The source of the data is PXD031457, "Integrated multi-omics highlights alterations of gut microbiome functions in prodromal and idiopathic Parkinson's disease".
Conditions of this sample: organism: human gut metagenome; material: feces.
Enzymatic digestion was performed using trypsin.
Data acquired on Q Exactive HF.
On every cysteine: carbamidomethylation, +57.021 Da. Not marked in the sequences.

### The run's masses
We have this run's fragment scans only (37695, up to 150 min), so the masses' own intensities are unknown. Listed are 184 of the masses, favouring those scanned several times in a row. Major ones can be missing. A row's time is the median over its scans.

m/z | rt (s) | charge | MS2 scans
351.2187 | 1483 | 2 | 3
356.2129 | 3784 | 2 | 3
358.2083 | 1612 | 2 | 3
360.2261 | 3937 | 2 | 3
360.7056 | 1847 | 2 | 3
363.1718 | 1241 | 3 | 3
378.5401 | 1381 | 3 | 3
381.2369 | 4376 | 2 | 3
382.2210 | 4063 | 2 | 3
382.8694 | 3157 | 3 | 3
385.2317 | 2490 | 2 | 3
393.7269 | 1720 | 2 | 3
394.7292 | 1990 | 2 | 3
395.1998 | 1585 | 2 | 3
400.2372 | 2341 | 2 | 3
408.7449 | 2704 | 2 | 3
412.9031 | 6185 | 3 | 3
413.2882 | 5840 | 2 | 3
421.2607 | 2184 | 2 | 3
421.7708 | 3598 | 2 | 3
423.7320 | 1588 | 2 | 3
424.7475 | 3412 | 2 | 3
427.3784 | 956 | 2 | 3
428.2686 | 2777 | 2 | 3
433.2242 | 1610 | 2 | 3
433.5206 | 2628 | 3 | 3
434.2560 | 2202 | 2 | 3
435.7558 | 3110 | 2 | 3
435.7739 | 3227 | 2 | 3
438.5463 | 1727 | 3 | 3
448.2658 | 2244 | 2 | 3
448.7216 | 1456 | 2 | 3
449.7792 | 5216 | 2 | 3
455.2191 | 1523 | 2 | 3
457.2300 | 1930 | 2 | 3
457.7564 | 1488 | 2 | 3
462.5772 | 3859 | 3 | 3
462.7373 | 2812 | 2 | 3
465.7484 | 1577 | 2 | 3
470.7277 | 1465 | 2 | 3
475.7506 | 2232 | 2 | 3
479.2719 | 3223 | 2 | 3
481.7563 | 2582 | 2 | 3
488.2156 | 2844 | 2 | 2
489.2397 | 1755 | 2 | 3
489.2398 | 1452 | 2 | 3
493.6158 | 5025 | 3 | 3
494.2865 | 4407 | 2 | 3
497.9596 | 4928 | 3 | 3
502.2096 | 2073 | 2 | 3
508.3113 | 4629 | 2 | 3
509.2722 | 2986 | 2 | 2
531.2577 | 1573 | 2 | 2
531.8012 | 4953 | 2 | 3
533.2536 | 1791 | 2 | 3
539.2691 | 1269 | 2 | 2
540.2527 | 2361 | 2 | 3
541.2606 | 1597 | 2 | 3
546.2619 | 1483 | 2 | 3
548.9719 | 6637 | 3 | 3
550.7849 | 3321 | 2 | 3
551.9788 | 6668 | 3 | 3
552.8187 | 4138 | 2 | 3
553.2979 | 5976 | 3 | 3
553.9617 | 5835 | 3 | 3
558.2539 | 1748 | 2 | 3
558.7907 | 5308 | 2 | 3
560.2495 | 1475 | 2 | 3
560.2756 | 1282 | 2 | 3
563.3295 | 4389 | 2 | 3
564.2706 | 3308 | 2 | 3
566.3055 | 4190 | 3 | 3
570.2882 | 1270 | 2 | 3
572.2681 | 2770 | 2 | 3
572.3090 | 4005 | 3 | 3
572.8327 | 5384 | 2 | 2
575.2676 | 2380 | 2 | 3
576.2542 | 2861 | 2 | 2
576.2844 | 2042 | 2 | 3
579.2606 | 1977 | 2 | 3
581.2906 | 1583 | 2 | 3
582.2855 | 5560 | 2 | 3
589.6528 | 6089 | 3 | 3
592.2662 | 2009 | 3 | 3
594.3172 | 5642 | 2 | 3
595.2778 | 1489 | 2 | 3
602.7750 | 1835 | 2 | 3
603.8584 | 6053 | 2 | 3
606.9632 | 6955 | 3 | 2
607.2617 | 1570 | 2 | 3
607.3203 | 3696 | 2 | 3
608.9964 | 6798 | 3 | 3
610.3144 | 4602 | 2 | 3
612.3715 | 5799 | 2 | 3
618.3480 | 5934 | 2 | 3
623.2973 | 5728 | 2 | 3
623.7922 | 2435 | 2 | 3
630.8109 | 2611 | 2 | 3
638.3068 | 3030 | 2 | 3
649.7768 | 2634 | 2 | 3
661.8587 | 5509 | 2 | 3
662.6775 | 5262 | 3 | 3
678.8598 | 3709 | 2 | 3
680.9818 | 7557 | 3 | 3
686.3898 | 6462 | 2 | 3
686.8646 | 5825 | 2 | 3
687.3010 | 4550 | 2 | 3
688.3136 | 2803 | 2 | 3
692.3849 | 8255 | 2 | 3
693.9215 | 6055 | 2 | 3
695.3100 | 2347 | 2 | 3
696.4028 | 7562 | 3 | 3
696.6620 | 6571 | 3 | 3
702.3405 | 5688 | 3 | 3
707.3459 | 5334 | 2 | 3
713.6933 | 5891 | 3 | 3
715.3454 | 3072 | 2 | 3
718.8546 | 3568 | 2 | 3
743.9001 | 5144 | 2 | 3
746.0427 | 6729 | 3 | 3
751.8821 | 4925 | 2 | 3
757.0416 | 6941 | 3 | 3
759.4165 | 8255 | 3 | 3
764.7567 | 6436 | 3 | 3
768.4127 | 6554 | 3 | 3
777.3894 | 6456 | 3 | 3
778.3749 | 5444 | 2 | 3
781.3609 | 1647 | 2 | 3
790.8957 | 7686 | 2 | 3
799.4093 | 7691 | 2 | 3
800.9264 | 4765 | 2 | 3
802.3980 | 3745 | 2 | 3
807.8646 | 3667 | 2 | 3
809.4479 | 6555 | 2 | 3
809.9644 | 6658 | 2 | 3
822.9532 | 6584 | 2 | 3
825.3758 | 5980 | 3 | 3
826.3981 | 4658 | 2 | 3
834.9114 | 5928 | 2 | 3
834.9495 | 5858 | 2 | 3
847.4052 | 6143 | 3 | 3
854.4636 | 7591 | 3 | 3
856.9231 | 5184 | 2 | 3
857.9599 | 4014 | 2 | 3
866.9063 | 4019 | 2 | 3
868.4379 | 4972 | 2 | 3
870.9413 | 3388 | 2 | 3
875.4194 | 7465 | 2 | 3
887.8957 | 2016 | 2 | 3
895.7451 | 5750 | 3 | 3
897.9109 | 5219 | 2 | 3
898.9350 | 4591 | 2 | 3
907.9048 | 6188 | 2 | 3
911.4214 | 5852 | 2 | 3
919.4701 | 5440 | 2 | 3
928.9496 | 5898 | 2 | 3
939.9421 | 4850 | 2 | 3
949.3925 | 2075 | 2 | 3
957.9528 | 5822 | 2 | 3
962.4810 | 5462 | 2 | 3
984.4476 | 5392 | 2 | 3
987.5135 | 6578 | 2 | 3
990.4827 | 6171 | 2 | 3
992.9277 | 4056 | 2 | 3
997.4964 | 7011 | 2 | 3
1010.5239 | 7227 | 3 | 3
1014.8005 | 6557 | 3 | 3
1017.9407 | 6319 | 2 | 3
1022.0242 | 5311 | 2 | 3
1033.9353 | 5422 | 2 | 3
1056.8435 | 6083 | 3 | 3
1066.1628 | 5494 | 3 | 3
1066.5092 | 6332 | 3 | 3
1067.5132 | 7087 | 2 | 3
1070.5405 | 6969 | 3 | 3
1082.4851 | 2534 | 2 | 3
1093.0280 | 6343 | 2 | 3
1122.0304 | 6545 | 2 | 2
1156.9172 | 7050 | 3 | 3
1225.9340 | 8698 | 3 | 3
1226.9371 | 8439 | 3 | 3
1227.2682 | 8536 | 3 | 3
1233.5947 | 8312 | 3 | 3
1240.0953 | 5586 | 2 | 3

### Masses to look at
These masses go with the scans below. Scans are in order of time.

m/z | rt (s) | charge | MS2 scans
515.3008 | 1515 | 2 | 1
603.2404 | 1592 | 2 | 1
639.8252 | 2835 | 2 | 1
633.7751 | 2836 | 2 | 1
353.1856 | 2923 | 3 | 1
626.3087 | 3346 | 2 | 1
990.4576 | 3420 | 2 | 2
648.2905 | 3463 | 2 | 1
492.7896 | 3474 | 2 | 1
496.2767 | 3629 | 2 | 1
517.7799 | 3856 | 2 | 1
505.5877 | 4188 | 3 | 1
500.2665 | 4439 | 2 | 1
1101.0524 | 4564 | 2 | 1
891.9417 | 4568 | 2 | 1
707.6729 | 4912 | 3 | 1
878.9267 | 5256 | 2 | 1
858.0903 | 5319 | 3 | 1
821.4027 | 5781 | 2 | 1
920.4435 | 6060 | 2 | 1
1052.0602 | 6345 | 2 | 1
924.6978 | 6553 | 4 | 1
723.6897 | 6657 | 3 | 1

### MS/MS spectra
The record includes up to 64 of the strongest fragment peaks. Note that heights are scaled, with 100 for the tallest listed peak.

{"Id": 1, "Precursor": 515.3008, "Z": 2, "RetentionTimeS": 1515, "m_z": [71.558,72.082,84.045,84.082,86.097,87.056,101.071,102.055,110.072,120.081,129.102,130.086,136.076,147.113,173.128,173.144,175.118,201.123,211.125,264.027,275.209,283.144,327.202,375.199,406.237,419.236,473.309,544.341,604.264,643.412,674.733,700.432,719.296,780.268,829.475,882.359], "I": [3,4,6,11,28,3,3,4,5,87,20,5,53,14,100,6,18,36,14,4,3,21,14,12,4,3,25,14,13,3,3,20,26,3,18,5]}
Candidate peptides:
- SLEGVAPTKK (confidence 0.99)
Fragment matches:
* 147.113 = y1
* 275.209 = y2
* 473.309 = y4
* 544.341 = y5
* 643.412 = y6
* 700.432 = y7
* 829.475 = y8
* 201.123 = b2
* 129.102 = y1-18
* 130.086 = y1-17
* 406.237 = y8-18^2+
* 173.128 = a2
* 327.202 = int PTK
* 72.082 = imm. V
* 84.045 = imm. E-18
* 84.082 = imm. K-17
* 86.097 = imm. L/I
* 102.055 = imm. E

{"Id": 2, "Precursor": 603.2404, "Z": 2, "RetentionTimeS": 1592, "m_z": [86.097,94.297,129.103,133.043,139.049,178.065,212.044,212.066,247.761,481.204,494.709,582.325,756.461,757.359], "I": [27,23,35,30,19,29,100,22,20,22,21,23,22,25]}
Candidate peptides:
- CCQYICSSK (confidence 0.90)
Fragment matches:
* 481.204 = y4
* 757.359 = y6
* 129.103 = y1-18
* 133.043 = a1
* 86.097 = imm. L/I

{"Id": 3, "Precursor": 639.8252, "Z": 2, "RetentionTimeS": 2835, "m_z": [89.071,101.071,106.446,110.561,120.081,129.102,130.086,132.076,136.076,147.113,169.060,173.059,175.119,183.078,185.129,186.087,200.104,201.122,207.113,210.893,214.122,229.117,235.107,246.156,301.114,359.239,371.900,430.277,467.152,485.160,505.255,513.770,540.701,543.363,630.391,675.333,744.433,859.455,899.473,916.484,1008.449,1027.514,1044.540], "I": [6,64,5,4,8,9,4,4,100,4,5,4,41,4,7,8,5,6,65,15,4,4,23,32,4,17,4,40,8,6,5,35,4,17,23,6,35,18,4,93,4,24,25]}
Candidate peptides:
- YAQGDNSLAIAR (confidence 0.99)
Fragment matches:
* 175.119 = y1
* 246.156 = y2
* 359.239 = y3
* 430.277 = y4
* 543.363 = y5
* 630.391 = y6
* 744.433 = y7
* 859.455 = y8
* 916.484 = y9
* 1044.540 = y10
* 235.107 = b2
* 1027.514 = y10-17
* 513.770 = y10-18^2+
* 207.113 = a2
* 185.129 = int LA
* 186.087 = int QG
* 200.104 = int AQ
* 201.122 = int SL
* 301.114 = int QGD
* 101.071 = imm. Q
* 136.076 = imm. Y

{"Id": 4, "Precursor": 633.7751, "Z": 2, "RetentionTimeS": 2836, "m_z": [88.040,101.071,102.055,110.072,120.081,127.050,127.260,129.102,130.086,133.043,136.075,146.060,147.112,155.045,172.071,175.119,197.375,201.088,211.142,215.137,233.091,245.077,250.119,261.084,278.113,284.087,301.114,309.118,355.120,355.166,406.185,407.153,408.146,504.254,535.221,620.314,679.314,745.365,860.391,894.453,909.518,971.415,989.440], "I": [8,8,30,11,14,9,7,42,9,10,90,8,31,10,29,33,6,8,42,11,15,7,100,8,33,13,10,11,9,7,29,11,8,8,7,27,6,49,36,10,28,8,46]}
Candidate peptides:
- NYEDLPEACR (confidence 0.98)
Fragment matches:
* 175.119 = y1
* 406.185 = y3
* 535.221 = y4
* 745.365 = y6
* 860.391 = y7
* 989.440 = y8
* 278.113 = b2
* 407.153 = b3
* 971.415 = y8-18
* 261.084 = b2-17
* 250.119 = a2
* 201.088 = int EA
* 211.142 = int LP
* 245.077 = int ED
* 88.040 = imm. D
* 102.055 = imm. E
* 133.043 = imm. C(cam)
* 136.075 = imm. Y

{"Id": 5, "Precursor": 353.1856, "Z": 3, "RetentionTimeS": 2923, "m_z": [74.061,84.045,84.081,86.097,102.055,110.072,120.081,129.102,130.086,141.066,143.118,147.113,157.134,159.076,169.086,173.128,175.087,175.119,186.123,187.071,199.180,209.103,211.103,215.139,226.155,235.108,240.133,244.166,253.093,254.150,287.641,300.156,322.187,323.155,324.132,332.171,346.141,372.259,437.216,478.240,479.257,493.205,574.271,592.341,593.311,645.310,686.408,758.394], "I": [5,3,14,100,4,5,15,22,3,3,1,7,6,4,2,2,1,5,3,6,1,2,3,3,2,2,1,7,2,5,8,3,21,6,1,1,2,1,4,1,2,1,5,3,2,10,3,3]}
Candidate peptides:
- IGEIAHDFR (confidence 0.99)
Fragment matches:
* 175.119 = y1
* 322.187 = y2
* 437.216 = y3
* 574.271 = y4
* 287.641 = y4^2+
* 645.310 = y5
* 323.155 = y5^2+
* 758.394 = y6
* 300.156 = b3
* 143.118 = a2
* 159.076 = int GE-28
* 187.071 = int GE
* 209.103 = int AH
* 253.093 = int HD
* 324.132 = int AHD
* 84.045 = imm. E-18
* 86.097 = imm. L/I
* 102.055 = imm. E
* 110.072 = imm. H
* 120.081 = imm. F

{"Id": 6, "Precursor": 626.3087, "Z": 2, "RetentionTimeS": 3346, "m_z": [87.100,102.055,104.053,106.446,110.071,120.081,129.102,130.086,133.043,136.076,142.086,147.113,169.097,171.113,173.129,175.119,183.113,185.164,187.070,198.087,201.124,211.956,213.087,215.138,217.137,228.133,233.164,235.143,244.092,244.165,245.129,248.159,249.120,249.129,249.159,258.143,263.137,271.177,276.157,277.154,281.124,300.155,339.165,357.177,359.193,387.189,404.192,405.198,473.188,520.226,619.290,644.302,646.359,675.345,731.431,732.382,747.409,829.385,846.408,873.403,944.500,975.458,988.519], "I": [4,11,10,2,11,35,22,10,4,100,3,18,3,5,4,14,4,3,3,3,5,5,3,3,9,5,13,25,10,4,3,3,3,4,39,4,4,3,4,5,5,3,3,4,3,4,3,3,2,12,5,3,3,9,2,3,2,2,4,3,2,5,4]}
Candidate peptides:
- LYENIVDEEK (confidence 0.75)
- LYENLVDEEK (confidence 0.25)
Fragment matches, assuming the first:
* 147.113 = y1
* 276.157 = y2
* 405.198 = y3
* 520.226 = y4
* 619.290 = y5
* 846.408 = y7
* 975.458 = y8
* 277.154 = b2
* 732.382 = b6
* 129.102 = y1-18
* 130.086 = y1-17
* 258.143 = y2-18
* 387.189 = y3-18
* 829.385 = y7-17
* 249.159 = a2
* 228.133 = int NI
* 244.092 = int EN
* 339.165 = int ENI-18
* 357.177 = int ENI
* 473.188 = int VDEE
* 102.055 = imm. E
* 136.076 = imm. Y

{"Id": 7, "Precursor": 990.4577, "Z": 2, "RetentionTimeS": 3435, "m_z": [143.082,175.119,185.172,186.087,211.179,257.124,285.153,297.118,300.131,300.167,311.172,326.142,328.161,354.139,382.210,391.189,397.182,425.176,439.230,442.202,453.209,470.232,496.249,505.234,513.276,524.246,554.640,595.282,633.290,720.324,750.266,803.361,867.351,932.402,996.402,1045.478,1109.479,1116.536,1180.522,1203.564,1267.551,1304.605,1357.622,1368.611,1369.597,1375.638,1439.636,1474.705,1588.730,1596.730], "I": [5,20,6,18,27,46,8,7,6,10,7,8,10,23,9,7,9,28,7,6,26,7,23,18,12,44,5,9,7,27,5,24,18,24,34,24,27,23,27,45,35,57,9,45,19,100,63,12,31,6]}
Candidate peptides:
- AANAGGVATSALEM[+15.9949]SQNSER (confidence 0.99)
Fragment matches:
* 175.119 = y1
* 391.189 = y3
* 505.234 = y4
* 633.290 = y5
* 720.324 = y6
* 867.351 = y7
* 996.402 = y8
* 1109.479 = y9
* 1180.522 = y10
* 1267.551 = y11
* 1368.611 = y12
* 1439.636 = y13
* 143.082 = b2
* 257.124 = b3
* 328.161 = b4
* 442.202 = b6
* 803.361 = y7-64
* 932.402 = y8-64
* 1304.605 = y12-64
* 1375.638 = y13-64
* 1474.705 = y14-64
* 425.176 = b6-17
* 524.246 = b7-17
* 595.282 = b8-17
* 300.167 = a4
* 186.087 = int AN
* 285.153 = int AGGV
* 300.131 = int NAGG

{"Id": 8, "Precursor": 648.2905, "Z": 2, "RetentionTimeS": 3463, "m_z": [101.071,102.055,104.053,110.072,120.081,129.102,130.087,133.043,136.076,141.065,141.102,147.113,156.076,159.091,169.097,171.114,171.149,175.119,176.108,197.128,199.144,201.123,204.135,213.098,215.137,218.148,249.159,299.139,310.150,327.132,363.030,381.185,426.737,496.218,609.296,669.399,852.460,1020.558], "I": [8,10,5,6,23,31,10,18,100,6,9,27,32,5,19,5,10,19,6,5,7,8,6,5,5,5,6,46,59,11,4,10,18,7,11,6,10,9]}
Candidate peptides:
- YYCTVIDAPGH (confidence 0.99)
Fragment matches:
* 156.076 = y1
* 213.098 = y2
* 310.150 = y3
* 381.185 = y4
* 496.218 = y5
* 609.296 = y6
* 327.132 = b2
* 299.139 = a2
* 141.102 = int AP-28
* 169.097 = int AP
* 201.123 = int TV
* 110.072 = imm. H
* 133.043 = imm. C(cam)
* 136.076 = imm. Y

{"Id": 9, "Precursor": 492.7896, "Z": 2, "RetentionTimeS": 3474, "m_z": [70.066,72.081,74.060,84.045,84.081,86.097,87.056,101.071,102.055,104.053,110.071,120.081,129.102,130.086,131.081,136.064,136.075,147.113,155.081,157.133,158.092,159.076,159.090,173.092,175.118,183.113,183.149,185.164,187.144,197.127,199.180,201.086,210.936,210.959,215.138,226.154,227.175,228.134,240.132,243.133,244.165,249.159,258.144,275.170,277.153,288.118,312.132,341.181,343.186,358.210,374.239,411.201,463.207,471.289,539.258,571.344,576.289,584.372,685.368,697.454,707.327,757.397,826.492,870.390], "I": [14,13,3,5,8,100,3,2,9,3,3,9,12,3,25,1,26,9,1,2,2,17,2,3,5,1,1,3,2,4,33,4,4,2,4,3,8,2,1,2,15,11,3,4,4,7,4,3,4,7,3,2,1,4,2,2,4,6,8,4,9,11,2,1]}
Candidate peptides:
- SAELLLNPK (confidence 0.99)
Fragment matches:
* 147.113 = y1
* 244.165 = y2
* 358.210 = y3
* 471.289 = y4
* 584.372 = y5
* 697.454 = y6
* 826.492 = y7
* 159.076 = b2
* 288.118 = b3
* 129.102 = y1-18
* 130.086 = y1-17
* 226.154 = y2-18
* 341.181 = y3-17
* 131.081 = a2
* 173.092 = int AE-28
* 199.180 = int LL-28
* 201.086 = int AE
* 215.138 = int EL-28
* 227.175 = int LL
* 228.134 = int LN
* 243.133 = int EL
* 70.066 = imm. P
* 84.045 = imm. E-18
* 84.081 = imm. K-17
* 86.097 = imm. L/I
* 87.056 = imm. N
* 102.055 = imm. E

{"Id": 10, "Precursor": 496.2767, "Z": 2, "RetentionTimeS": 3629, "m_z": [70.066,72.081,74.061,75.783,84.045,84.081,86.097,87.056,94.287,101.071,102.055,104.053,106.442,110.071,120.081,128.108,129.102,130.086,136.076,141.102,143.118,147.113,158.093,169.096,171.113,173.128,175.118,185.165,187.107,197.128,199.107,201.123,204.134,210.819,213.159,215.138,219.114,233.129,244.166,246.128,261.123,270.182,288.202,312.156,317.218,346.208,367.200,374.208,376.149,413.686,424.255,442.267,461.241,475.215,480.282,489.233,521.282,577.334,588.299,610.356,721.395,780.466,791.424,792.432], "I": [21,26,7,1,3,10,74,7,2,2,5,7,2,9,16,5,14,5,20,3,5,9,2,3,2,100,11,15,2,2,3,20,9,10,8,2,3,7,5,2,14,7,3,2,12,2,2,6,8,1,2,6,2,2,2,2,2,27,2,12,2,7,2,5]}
Candidate peptides:
- SIVDPYIGK (confidence 0.99)
Fragment matches:
* 147.113 = y1
* 204.134 = y2
* 317.218 = y3
* 480.282 = y4
* 577.334 = y5
* 791.424 = y7
* 201.123 = b2
* 129.102 = y1-18
* 130.086 = y1-17
* 187.107 = y2-17
* 173.128 = a2
* 143.118 = int IG-28
* 171.113 = int IG
* 185.165 = int IV-28
* 213.159 = int IV
* 233.129 = int PY-28
* 261.123 = int PY
* 312.156 = int VDP
* 374.208 = int PYI
* 376.149 = int DPY
* 475.215 = int VDPY
* 489.233 = int DPYI
* 70.066 = imm. P
* 72.081 = imm. V
* 84.081 = imm. K-17
* 86.097 = imm. L/I
* 136.076 = imm. Y

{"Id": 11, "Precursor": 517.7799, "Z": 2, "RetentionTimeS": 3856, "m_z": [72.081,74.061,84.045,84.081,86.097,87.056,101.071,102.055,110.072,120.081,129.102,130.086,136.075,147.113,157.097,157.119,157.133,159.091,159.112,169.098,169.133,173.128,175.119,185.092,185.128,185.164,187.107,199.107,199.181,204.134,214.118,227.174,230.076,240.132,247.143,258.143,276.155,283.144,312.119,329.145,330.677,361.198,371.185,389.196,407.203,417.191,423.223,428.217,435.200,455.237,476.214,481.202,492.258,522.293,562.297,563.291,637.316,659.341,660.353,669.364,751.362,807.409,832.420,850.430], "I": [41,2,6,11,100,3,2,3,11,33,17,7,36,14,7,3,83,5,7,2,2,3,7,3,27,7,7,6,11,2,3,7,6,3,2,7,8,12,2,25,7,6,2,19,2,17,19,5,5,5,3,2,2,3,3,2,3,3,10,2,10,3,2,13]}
Candidate peptides:
- AIVNDVFEK (confidence 0.99)
Fragment matches:
* 147.113 = y1
* 276.155 = y2
* 423.223 = y3
* 522.293 = y4
* 637.316 = y5
* 751.362 = y6
* 850.430 = y7
* 185.128 = b2
* 129.102 = y1-18
* 130.086 = y1-17
* 258.143 = y2-18
* 832.420 = y7-18
* 157.133 = a2
* 214.118 = int VN
* 230.076 = int ND
* 247.143 = int VF
* 329.145 = int VND
* 428.217 = int VNDV
* 476.214 = int NDVF
* 72.081 = imm. V
* 84.045 = imm. E-18
* 84.081 = imm. K-17
* 86.097 = imm. L/I
* 87.056 = imm. N
* 102.055 = imm. E
* 120.081 = imm. F

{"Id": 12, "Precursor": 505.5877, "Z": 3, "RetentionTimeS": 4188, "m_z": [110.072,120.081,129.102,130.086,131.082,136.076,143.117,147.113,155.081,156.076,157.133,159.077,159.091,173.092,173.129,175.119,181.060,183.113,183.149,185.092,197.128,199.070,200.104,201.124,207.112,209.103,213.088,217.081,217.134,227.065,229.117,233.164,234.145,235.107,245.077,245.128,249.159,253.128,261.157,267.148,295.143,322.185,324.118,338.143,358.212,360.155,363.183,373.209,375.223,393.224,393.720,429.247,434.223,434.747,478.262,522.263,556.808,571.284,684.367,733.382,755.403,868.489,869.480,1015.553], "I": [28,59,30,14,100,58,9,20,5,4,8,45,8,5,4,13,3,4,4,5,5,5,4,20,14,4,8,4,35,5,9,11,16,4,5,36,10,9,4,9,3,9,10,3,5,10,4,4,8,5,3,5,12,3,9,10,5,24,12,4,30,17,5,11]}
Candidate peptides:
- SAEDPFIAIHAESK (confidence 0.99)
Fragment matches:
* 147.113 = y1
* 234.145 = y2
* 363.183 = y3
* 434.223 = y4
* 571.284 = y5
* 684.367 = y6
* 755.403 = y7
* 868.489 = y8
* 434.747 = y8^2+
* 1015.553 = y9
* 556.808 = y10^2+
* 159.077 = b2
* 129.102 = y1-18
* 130.086 = y1-17
* 173.092 = y3-18^2+
* 209.103 = y4-17^2+
* 131.082 = a2
* 185.092 = int DP-28
* 199.070 = int ES-18
* 213.088 = int DP
* 217.081 = int ES
* 217.134 = int PF-28
* 227.065 = int ED-18
* 233.164 = int FI-28
* 245.077 = int ED
* 245.128 = int PF
* 261.157 = int FI
* 322.185 = int AIH
* 338.143 = int HAE
* 358.212 = int PFI
* 360.155 = int DPF
* 393.224 = int AIHA
* 429.247 = int PFIA
* 110.072 = imm. H
* 120.081 = imm. F

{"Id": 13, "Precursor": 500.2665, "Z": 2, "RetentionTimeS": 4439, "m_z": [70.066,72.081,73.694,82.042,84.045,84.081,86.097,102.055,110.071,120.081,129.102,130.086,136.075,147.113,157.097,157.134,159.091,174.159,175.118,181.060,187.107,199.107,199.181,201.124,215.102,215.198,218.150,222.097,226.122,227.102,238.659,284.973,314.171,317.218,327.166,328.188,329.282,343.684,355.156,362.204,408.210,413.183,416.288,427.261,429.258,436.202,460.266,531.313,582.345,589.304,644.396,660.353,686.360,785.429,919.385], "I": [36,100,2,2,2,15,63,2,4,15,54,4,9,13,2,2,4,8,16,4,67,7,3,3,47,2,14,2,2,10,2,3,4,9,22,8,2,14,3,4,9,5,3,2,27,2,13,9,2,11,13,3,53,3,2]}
Candidate peptides:
- DVVPEWVR (confidence 0.95)
Fragment matches:
* 175.118 = y1
* 460.266 = y3
* 589.304 = y4
* 686.360 = y5
* 343.684 = y5^2+
* 785.429 = y6
* 215.102 = b2
* 314.171 = b3
* 187.107 = a2
* 199.107 = int PE-28
* 227.102 = int PE
* 413.183 = int PEW
* 70.066 = imm. P
* 72.081 = imm. V
* 84.045 = imm. E-18
* 102.055 = imm. E
* 159.091 = imm. W

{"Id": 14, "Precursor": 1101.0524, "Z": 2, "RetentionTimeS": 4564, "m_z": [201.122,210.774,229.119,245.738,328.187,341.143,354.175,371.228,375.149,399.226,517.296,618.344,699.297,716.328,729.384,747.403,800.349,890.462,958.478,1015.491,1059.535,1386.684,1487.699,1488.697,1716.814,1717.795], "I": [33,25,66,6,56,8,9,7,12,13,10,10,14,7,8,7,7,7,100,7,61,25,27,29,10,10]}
Candidate peptides:
- DLVASTDINNVTPDQTEQLK (confidence 0.90)
Fragment matches:
* 517.296 = y4
* 618.344 = y5
* 958.478 = y8
* 1059.535 = y9
* 1386.684 = y12
* 229.119 = b2
* 328.187 = b3
* 399.226 = b4
* 371.228 = y3-17
* 729.384 = y6-17
* 201.122 = a2
* 341.143 = int PDQ
* 375.149 = int ASTD
* 699.297 = int PDQTEQ

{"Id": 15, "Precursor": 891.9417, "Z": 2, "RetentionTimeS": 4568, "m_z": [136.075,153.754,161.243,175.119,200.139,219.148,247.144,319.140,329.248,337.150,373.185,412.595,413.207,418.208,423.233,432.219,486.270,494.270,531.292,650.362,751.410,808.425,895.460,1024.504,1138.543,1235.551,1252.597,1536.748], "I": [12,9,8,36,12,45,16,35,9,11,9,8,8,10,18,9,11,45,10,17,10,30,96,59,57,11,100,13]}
Candidate peptides:
- VFGNLNNESGTGVAFTR (confidence 0.99)
Fragment matches:
* 175.119 = y1
* 423.233 = y3
* 494.270 = y4
* 650.362 = y6
* 751.410 = y7
* 808.425 = y8
* 895.460 = y9
* 1024.504 = y10
* 1138.543 = y11
* 1252.597 = y12
* 1536.748 = y15
* 247.144 = b2
* 418.208 = b4
* 531.292 = b5
* 1235.551 = y12-17
* 219.148 = a2
* 319.140 = int FGN

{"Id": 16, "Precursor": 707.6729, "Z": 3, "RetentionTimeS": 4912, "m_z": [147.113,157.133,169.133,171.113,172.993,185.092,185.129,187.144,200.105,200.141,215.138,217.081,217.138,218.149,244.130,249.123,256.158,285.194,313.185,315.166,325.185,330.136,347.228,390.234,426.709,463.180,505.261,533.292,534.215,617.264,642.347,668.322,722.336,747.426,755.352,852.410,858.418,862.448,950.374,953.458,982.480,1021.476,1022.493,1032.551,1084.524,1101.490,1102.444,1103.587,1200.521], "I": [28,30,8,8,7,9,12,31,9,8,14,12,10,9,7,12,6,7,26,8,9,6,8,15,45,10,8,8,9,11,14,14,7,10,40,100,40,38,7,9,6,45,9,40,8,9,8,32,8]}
Candidate peptides:
- LGEKDVTDYFTPSYDATAK (confidence 0.99)
Fragment matches:
* 147.113 = y1
* 218.149 = y2
* 390.234 = y4
* 505.261 = y5
* 668.322 = y6
* 755.352 = y7
* 852.410 = y8
* 426.709 = y8^2+
* 953.458 = y9
* 171.113 = b2
* 642.347 = b6
* 858.418 = b8
* 1021.476 = b9
* 200.141 = y2-18
* 244.130 = y5-18^2+
* 185.092 = int PS
* 217.081 = int TD
* 249.123 = int FT
* 315.166 = int GEK
* 463.180 = int PSYD

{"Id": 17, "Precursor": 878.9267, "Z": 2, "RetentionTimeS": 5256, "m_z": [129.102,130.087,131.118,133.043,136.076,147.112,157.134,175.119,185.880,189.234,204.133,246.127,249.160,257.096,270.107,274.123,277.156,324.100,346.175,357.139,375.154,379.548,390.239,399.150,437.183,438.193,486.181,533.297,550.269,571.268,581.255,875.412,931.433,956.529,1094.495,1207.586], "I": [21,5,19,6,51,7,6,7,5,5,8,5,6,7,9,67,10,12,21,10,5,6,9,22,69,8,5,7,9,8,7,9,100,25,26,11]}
Candidate peptides:
- ICYILYPGDESIEGK (confidence 0.99)
Fragment matches:
* 147.112 = y1
* 204.133 = y2
* 533.297 = y5
* 931.433 = y9
* 1094.495 = y10
* 1207.586 = y11
* 274.123 = b2
* 437.183 = b3
* 550.269 = b4
* 129.102 = y1-18
* 130.087 = y1-17
* 246.127 = a2
* 249.160 = int YI-28
* 270.107 = int PGD
* 277.156 = int YI
* 324.100 = int CY
* 390.239 = int YIL
* 399.150 = int PGDE
* 486.181 = int PGDES
* 133.043 = imm. C(cam)
* 136.076 = imm. Y

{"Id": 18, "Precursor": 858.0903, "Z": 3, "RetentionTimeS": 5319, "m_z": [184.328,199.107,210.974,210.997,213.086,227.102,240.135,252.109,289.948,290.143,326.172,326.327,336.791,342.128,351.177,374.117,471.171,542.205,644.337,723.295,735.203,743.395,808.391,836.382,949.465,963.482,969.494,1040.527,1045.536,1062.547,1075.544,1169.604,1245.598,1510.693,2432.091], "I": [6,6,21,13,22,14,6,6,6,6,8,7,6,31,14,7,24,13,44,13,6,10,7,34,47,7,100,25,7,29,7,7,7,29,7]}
Candidate peptides:
- NHVAGDELLIPDEEAPEVPVSADR (confidence 0.90)
Fragment matches:
* 290.143 = y2
* 644.337 = y6
* 743.395 = y7
* 969.494 = y9
* 1040.527 = y10
* 1510.693 = y14
* 252.109 = b2
* 351.177 = b3
* 723.295 = b7
* 836.382 = b8
* 949.465 = b9
* 1062.547 = b10
* 1045.536 = b10-17
* 808.391 = a8
* 199.107 = int PE-28
* 213.086 = int PD
* 227.102 = int PE
* 342.128 = int PDE
* 374.117 = int DEE
* 471.171 = int PDEE
* 542.205 = int PDEEA

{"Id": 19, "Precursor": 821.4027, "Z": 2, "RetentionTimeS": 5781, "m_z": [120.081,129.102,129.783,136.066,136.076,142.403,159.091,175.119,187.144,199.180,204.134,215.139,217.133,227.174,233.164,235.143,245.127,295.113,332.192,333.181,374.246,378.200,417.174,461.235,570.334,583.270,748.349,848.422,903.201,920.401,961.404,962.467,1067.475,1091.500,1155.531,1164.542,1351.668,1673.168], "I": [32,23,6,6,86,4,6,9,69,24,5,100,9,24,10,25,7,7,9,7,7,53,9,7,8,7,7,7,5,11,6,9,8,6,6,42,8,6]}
Candidate peptides:
- TIYVPFGDTWEQGK selected as M+1 (confidence 0.99)
Fragment matches:
* 204.134 = y2
* 332.192 = y3
* 461.235 = y4
* 920.401 = y8
* 1067.475 = y9
* 1164.542 = y10
* 215.139 = b2
* 378.200 = b3
* 129.102 = y1-18
* 187.144 = a2
* 217.133 = int PF-28
* 245.127 = int PF
* 417.174 = int TWE
* 120.081 = imm. F
* 136.076 = imm. Y
* 159.091 = imm. W

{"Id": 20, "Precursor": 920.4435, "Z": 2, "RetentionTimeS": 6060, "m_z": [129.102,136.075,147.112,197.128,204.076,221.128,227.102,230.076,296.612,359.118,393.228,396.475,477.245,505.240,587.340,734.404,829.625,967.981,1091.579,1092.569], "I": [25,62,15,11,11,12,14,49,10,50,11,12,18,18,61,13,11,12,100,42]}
Candidate peptides:
- NDELNYPPYFPELTK (confidence 0.90)
Fragment matches:
* 147.112 = y1
* 587.340 = y5
* 734.404 = y6
* 1091.579 = y9
* 230.076 = b2
* 359.118 = b3
* 129.102 = y1-18
* 227.102 = int PE
* 505.240 = int PPYF
* 136.075 = imm. Y

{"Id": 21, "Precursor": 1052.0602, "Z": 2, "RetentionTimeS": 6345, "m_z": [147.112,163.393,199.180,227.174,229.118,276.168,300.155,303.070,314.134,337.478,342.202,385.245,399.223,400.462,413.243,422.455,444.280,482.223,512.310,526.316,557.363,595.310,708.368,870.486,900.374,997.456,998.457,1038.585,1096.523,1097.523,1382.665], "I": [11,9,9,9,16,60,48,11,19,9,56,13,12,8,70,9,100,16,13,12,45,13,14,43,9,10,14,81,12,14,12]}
Candidate peptides:
- LLDAIVEYM[+15.9949]PAPTDIPSIK selected as M+1 (confidence 0.99)
Fragment matches:
* 147.112 = y1
* 444.280 = y4
* 557.363 = y5
* 870.486 = y8
* 1038.585 = y10
* 227.174 = b2
* 342.202 = b3
* 413.243 = b4
* 526.316 = b5
* 199.180 = a2
* 385.245 = a4
* 229.118 = int LD
* 300.155 = int LDA
* 314.134 = int PTD
* 399.223 = int DAIV
* 482.223 = int PAPTD
* 595.310 = int PAPTDI

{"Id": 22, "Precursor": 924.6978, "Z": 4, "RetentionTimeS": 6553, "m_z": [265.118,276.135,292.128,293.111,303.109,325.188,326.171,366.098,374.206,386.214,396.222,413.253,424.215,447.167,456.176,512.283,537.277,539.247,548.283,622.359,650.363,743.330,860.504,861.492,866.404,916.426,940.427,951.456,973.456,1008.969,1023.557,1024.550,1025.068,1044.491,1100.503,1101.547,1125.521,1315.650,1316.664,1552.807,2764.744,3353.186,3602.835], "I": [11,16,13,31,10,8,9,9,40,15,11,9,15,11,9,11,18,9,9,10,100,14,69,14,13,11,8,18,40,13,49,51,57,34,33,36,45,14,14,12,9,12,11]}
Candidate peptides: unknown

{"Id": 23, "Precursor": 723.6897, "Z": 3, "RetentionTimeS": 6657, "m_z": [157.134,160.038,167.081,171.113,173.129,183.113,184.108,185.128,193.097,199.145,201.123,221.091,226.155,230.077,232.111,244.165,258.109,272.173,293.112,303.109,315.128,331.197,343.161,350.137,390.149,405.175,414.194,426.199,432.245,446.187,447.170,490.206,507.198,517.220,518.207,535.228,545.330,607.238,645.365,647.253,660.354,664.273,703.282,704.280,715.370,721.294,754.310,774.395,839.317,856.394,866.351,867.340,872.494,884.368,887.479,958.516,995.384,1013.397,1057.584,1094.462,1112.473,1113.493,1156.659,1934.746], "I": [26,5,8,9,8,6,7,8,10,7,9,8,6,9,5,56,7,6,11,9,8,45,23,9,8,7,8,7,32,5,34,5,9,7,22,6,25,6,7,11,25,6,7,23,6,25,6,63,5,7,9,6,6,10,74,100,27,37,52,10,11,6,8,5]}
Candidate peptides:
- QMFGAEGYEVVAINDLTSPK (confidence 0.99)
Fragment matches:
* 244.165 = y2
* 331.197 = y3
* 432.245 = y4
* 545.330 = y5
* 660.354 = y6
* 774.395 = y7
* 887.479 = y8
* 958.516 = y9
* 1057.584 = y10
* 1156.659 = y11
* 535.228 = b5
* 664.273 = b6
* 721.294 = b7
* 884.368 = b8
* 1013.397 = b9
* 1112.473 = b10
* 226.155 = y2-18
* 390.149 = b3-17
* 446.187 = b4-18
* 447.170 = b4-17
* 517.220 = b5-18
* 518.207 = b5-17
* 647.253 = b6-17
* 703.282 = b7-18
* 866.351 = b8-18
* 867.340 = b8-17
* 995.384 = b9-18
* 1094.462 = b10-18
* 232.111 = a2
* 157.134 = int AI-28
* 171.113 = int VA
* 185.128 = int AI
* 193.097 = int GY-28
* 199.145 = int VV
* 221.091 = int GY
* 230.077 = int ND
* 258.109 = int GAE
* 293.112 = int YE
* 315.128 = int GAEG
* 343.161 = int IND
* 405.175 = int FGAE
* 414.194 = int AIND

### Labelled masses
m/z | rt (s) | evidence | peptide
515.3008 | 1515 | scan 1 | SLEGVAPTKK
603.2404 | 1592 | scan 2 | CCQYICSSK
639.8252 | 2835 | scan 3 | YAQGDNSLAIAR
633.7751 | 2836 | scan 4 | NYEDLPEACR
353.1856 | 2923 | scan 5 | IGEIAHDFR
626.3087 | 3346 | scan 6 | LYENIVDEEK (I or L uncertain)
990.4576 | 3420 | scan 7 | AANAGGVATSALEM[+15.9949]SQNSER
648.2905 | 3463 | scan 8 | YYCTVIDAPGH
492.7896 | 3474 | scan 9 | SAELLLNPK
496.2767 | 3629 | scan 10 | SIVDPYIGK
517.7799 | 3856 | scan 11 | AIVNDVFEK
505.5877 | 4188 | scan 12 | SAEDPFIAIHAESK
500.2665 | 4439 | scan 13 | DVVPEWVR
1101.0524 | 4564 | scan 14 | DLVASTDINNVTPDQTEQLK
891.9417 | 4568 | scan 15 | VFGNLNNESGTGVAFTR
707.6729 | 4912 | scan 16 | LGEKDVTDYFTPSYDATAK
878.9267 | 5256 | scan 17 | ICYILYPGDESIEGK
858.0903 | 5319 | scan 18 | NHVAGDELLIPDEEAPEVPVSADR
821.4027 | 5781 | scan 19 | TIYVPFGDTWEQGK selected as M+1
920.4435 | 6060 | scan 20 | NDELNYPPYFPELTK
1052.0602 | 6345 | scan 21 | LLDAIVEYM[+15.9949]PAPTDIPSIK selected as M+1
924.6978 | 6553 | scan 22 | not assigned
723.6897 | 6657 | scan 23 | QMFGAEGYEVVAINDLTSPK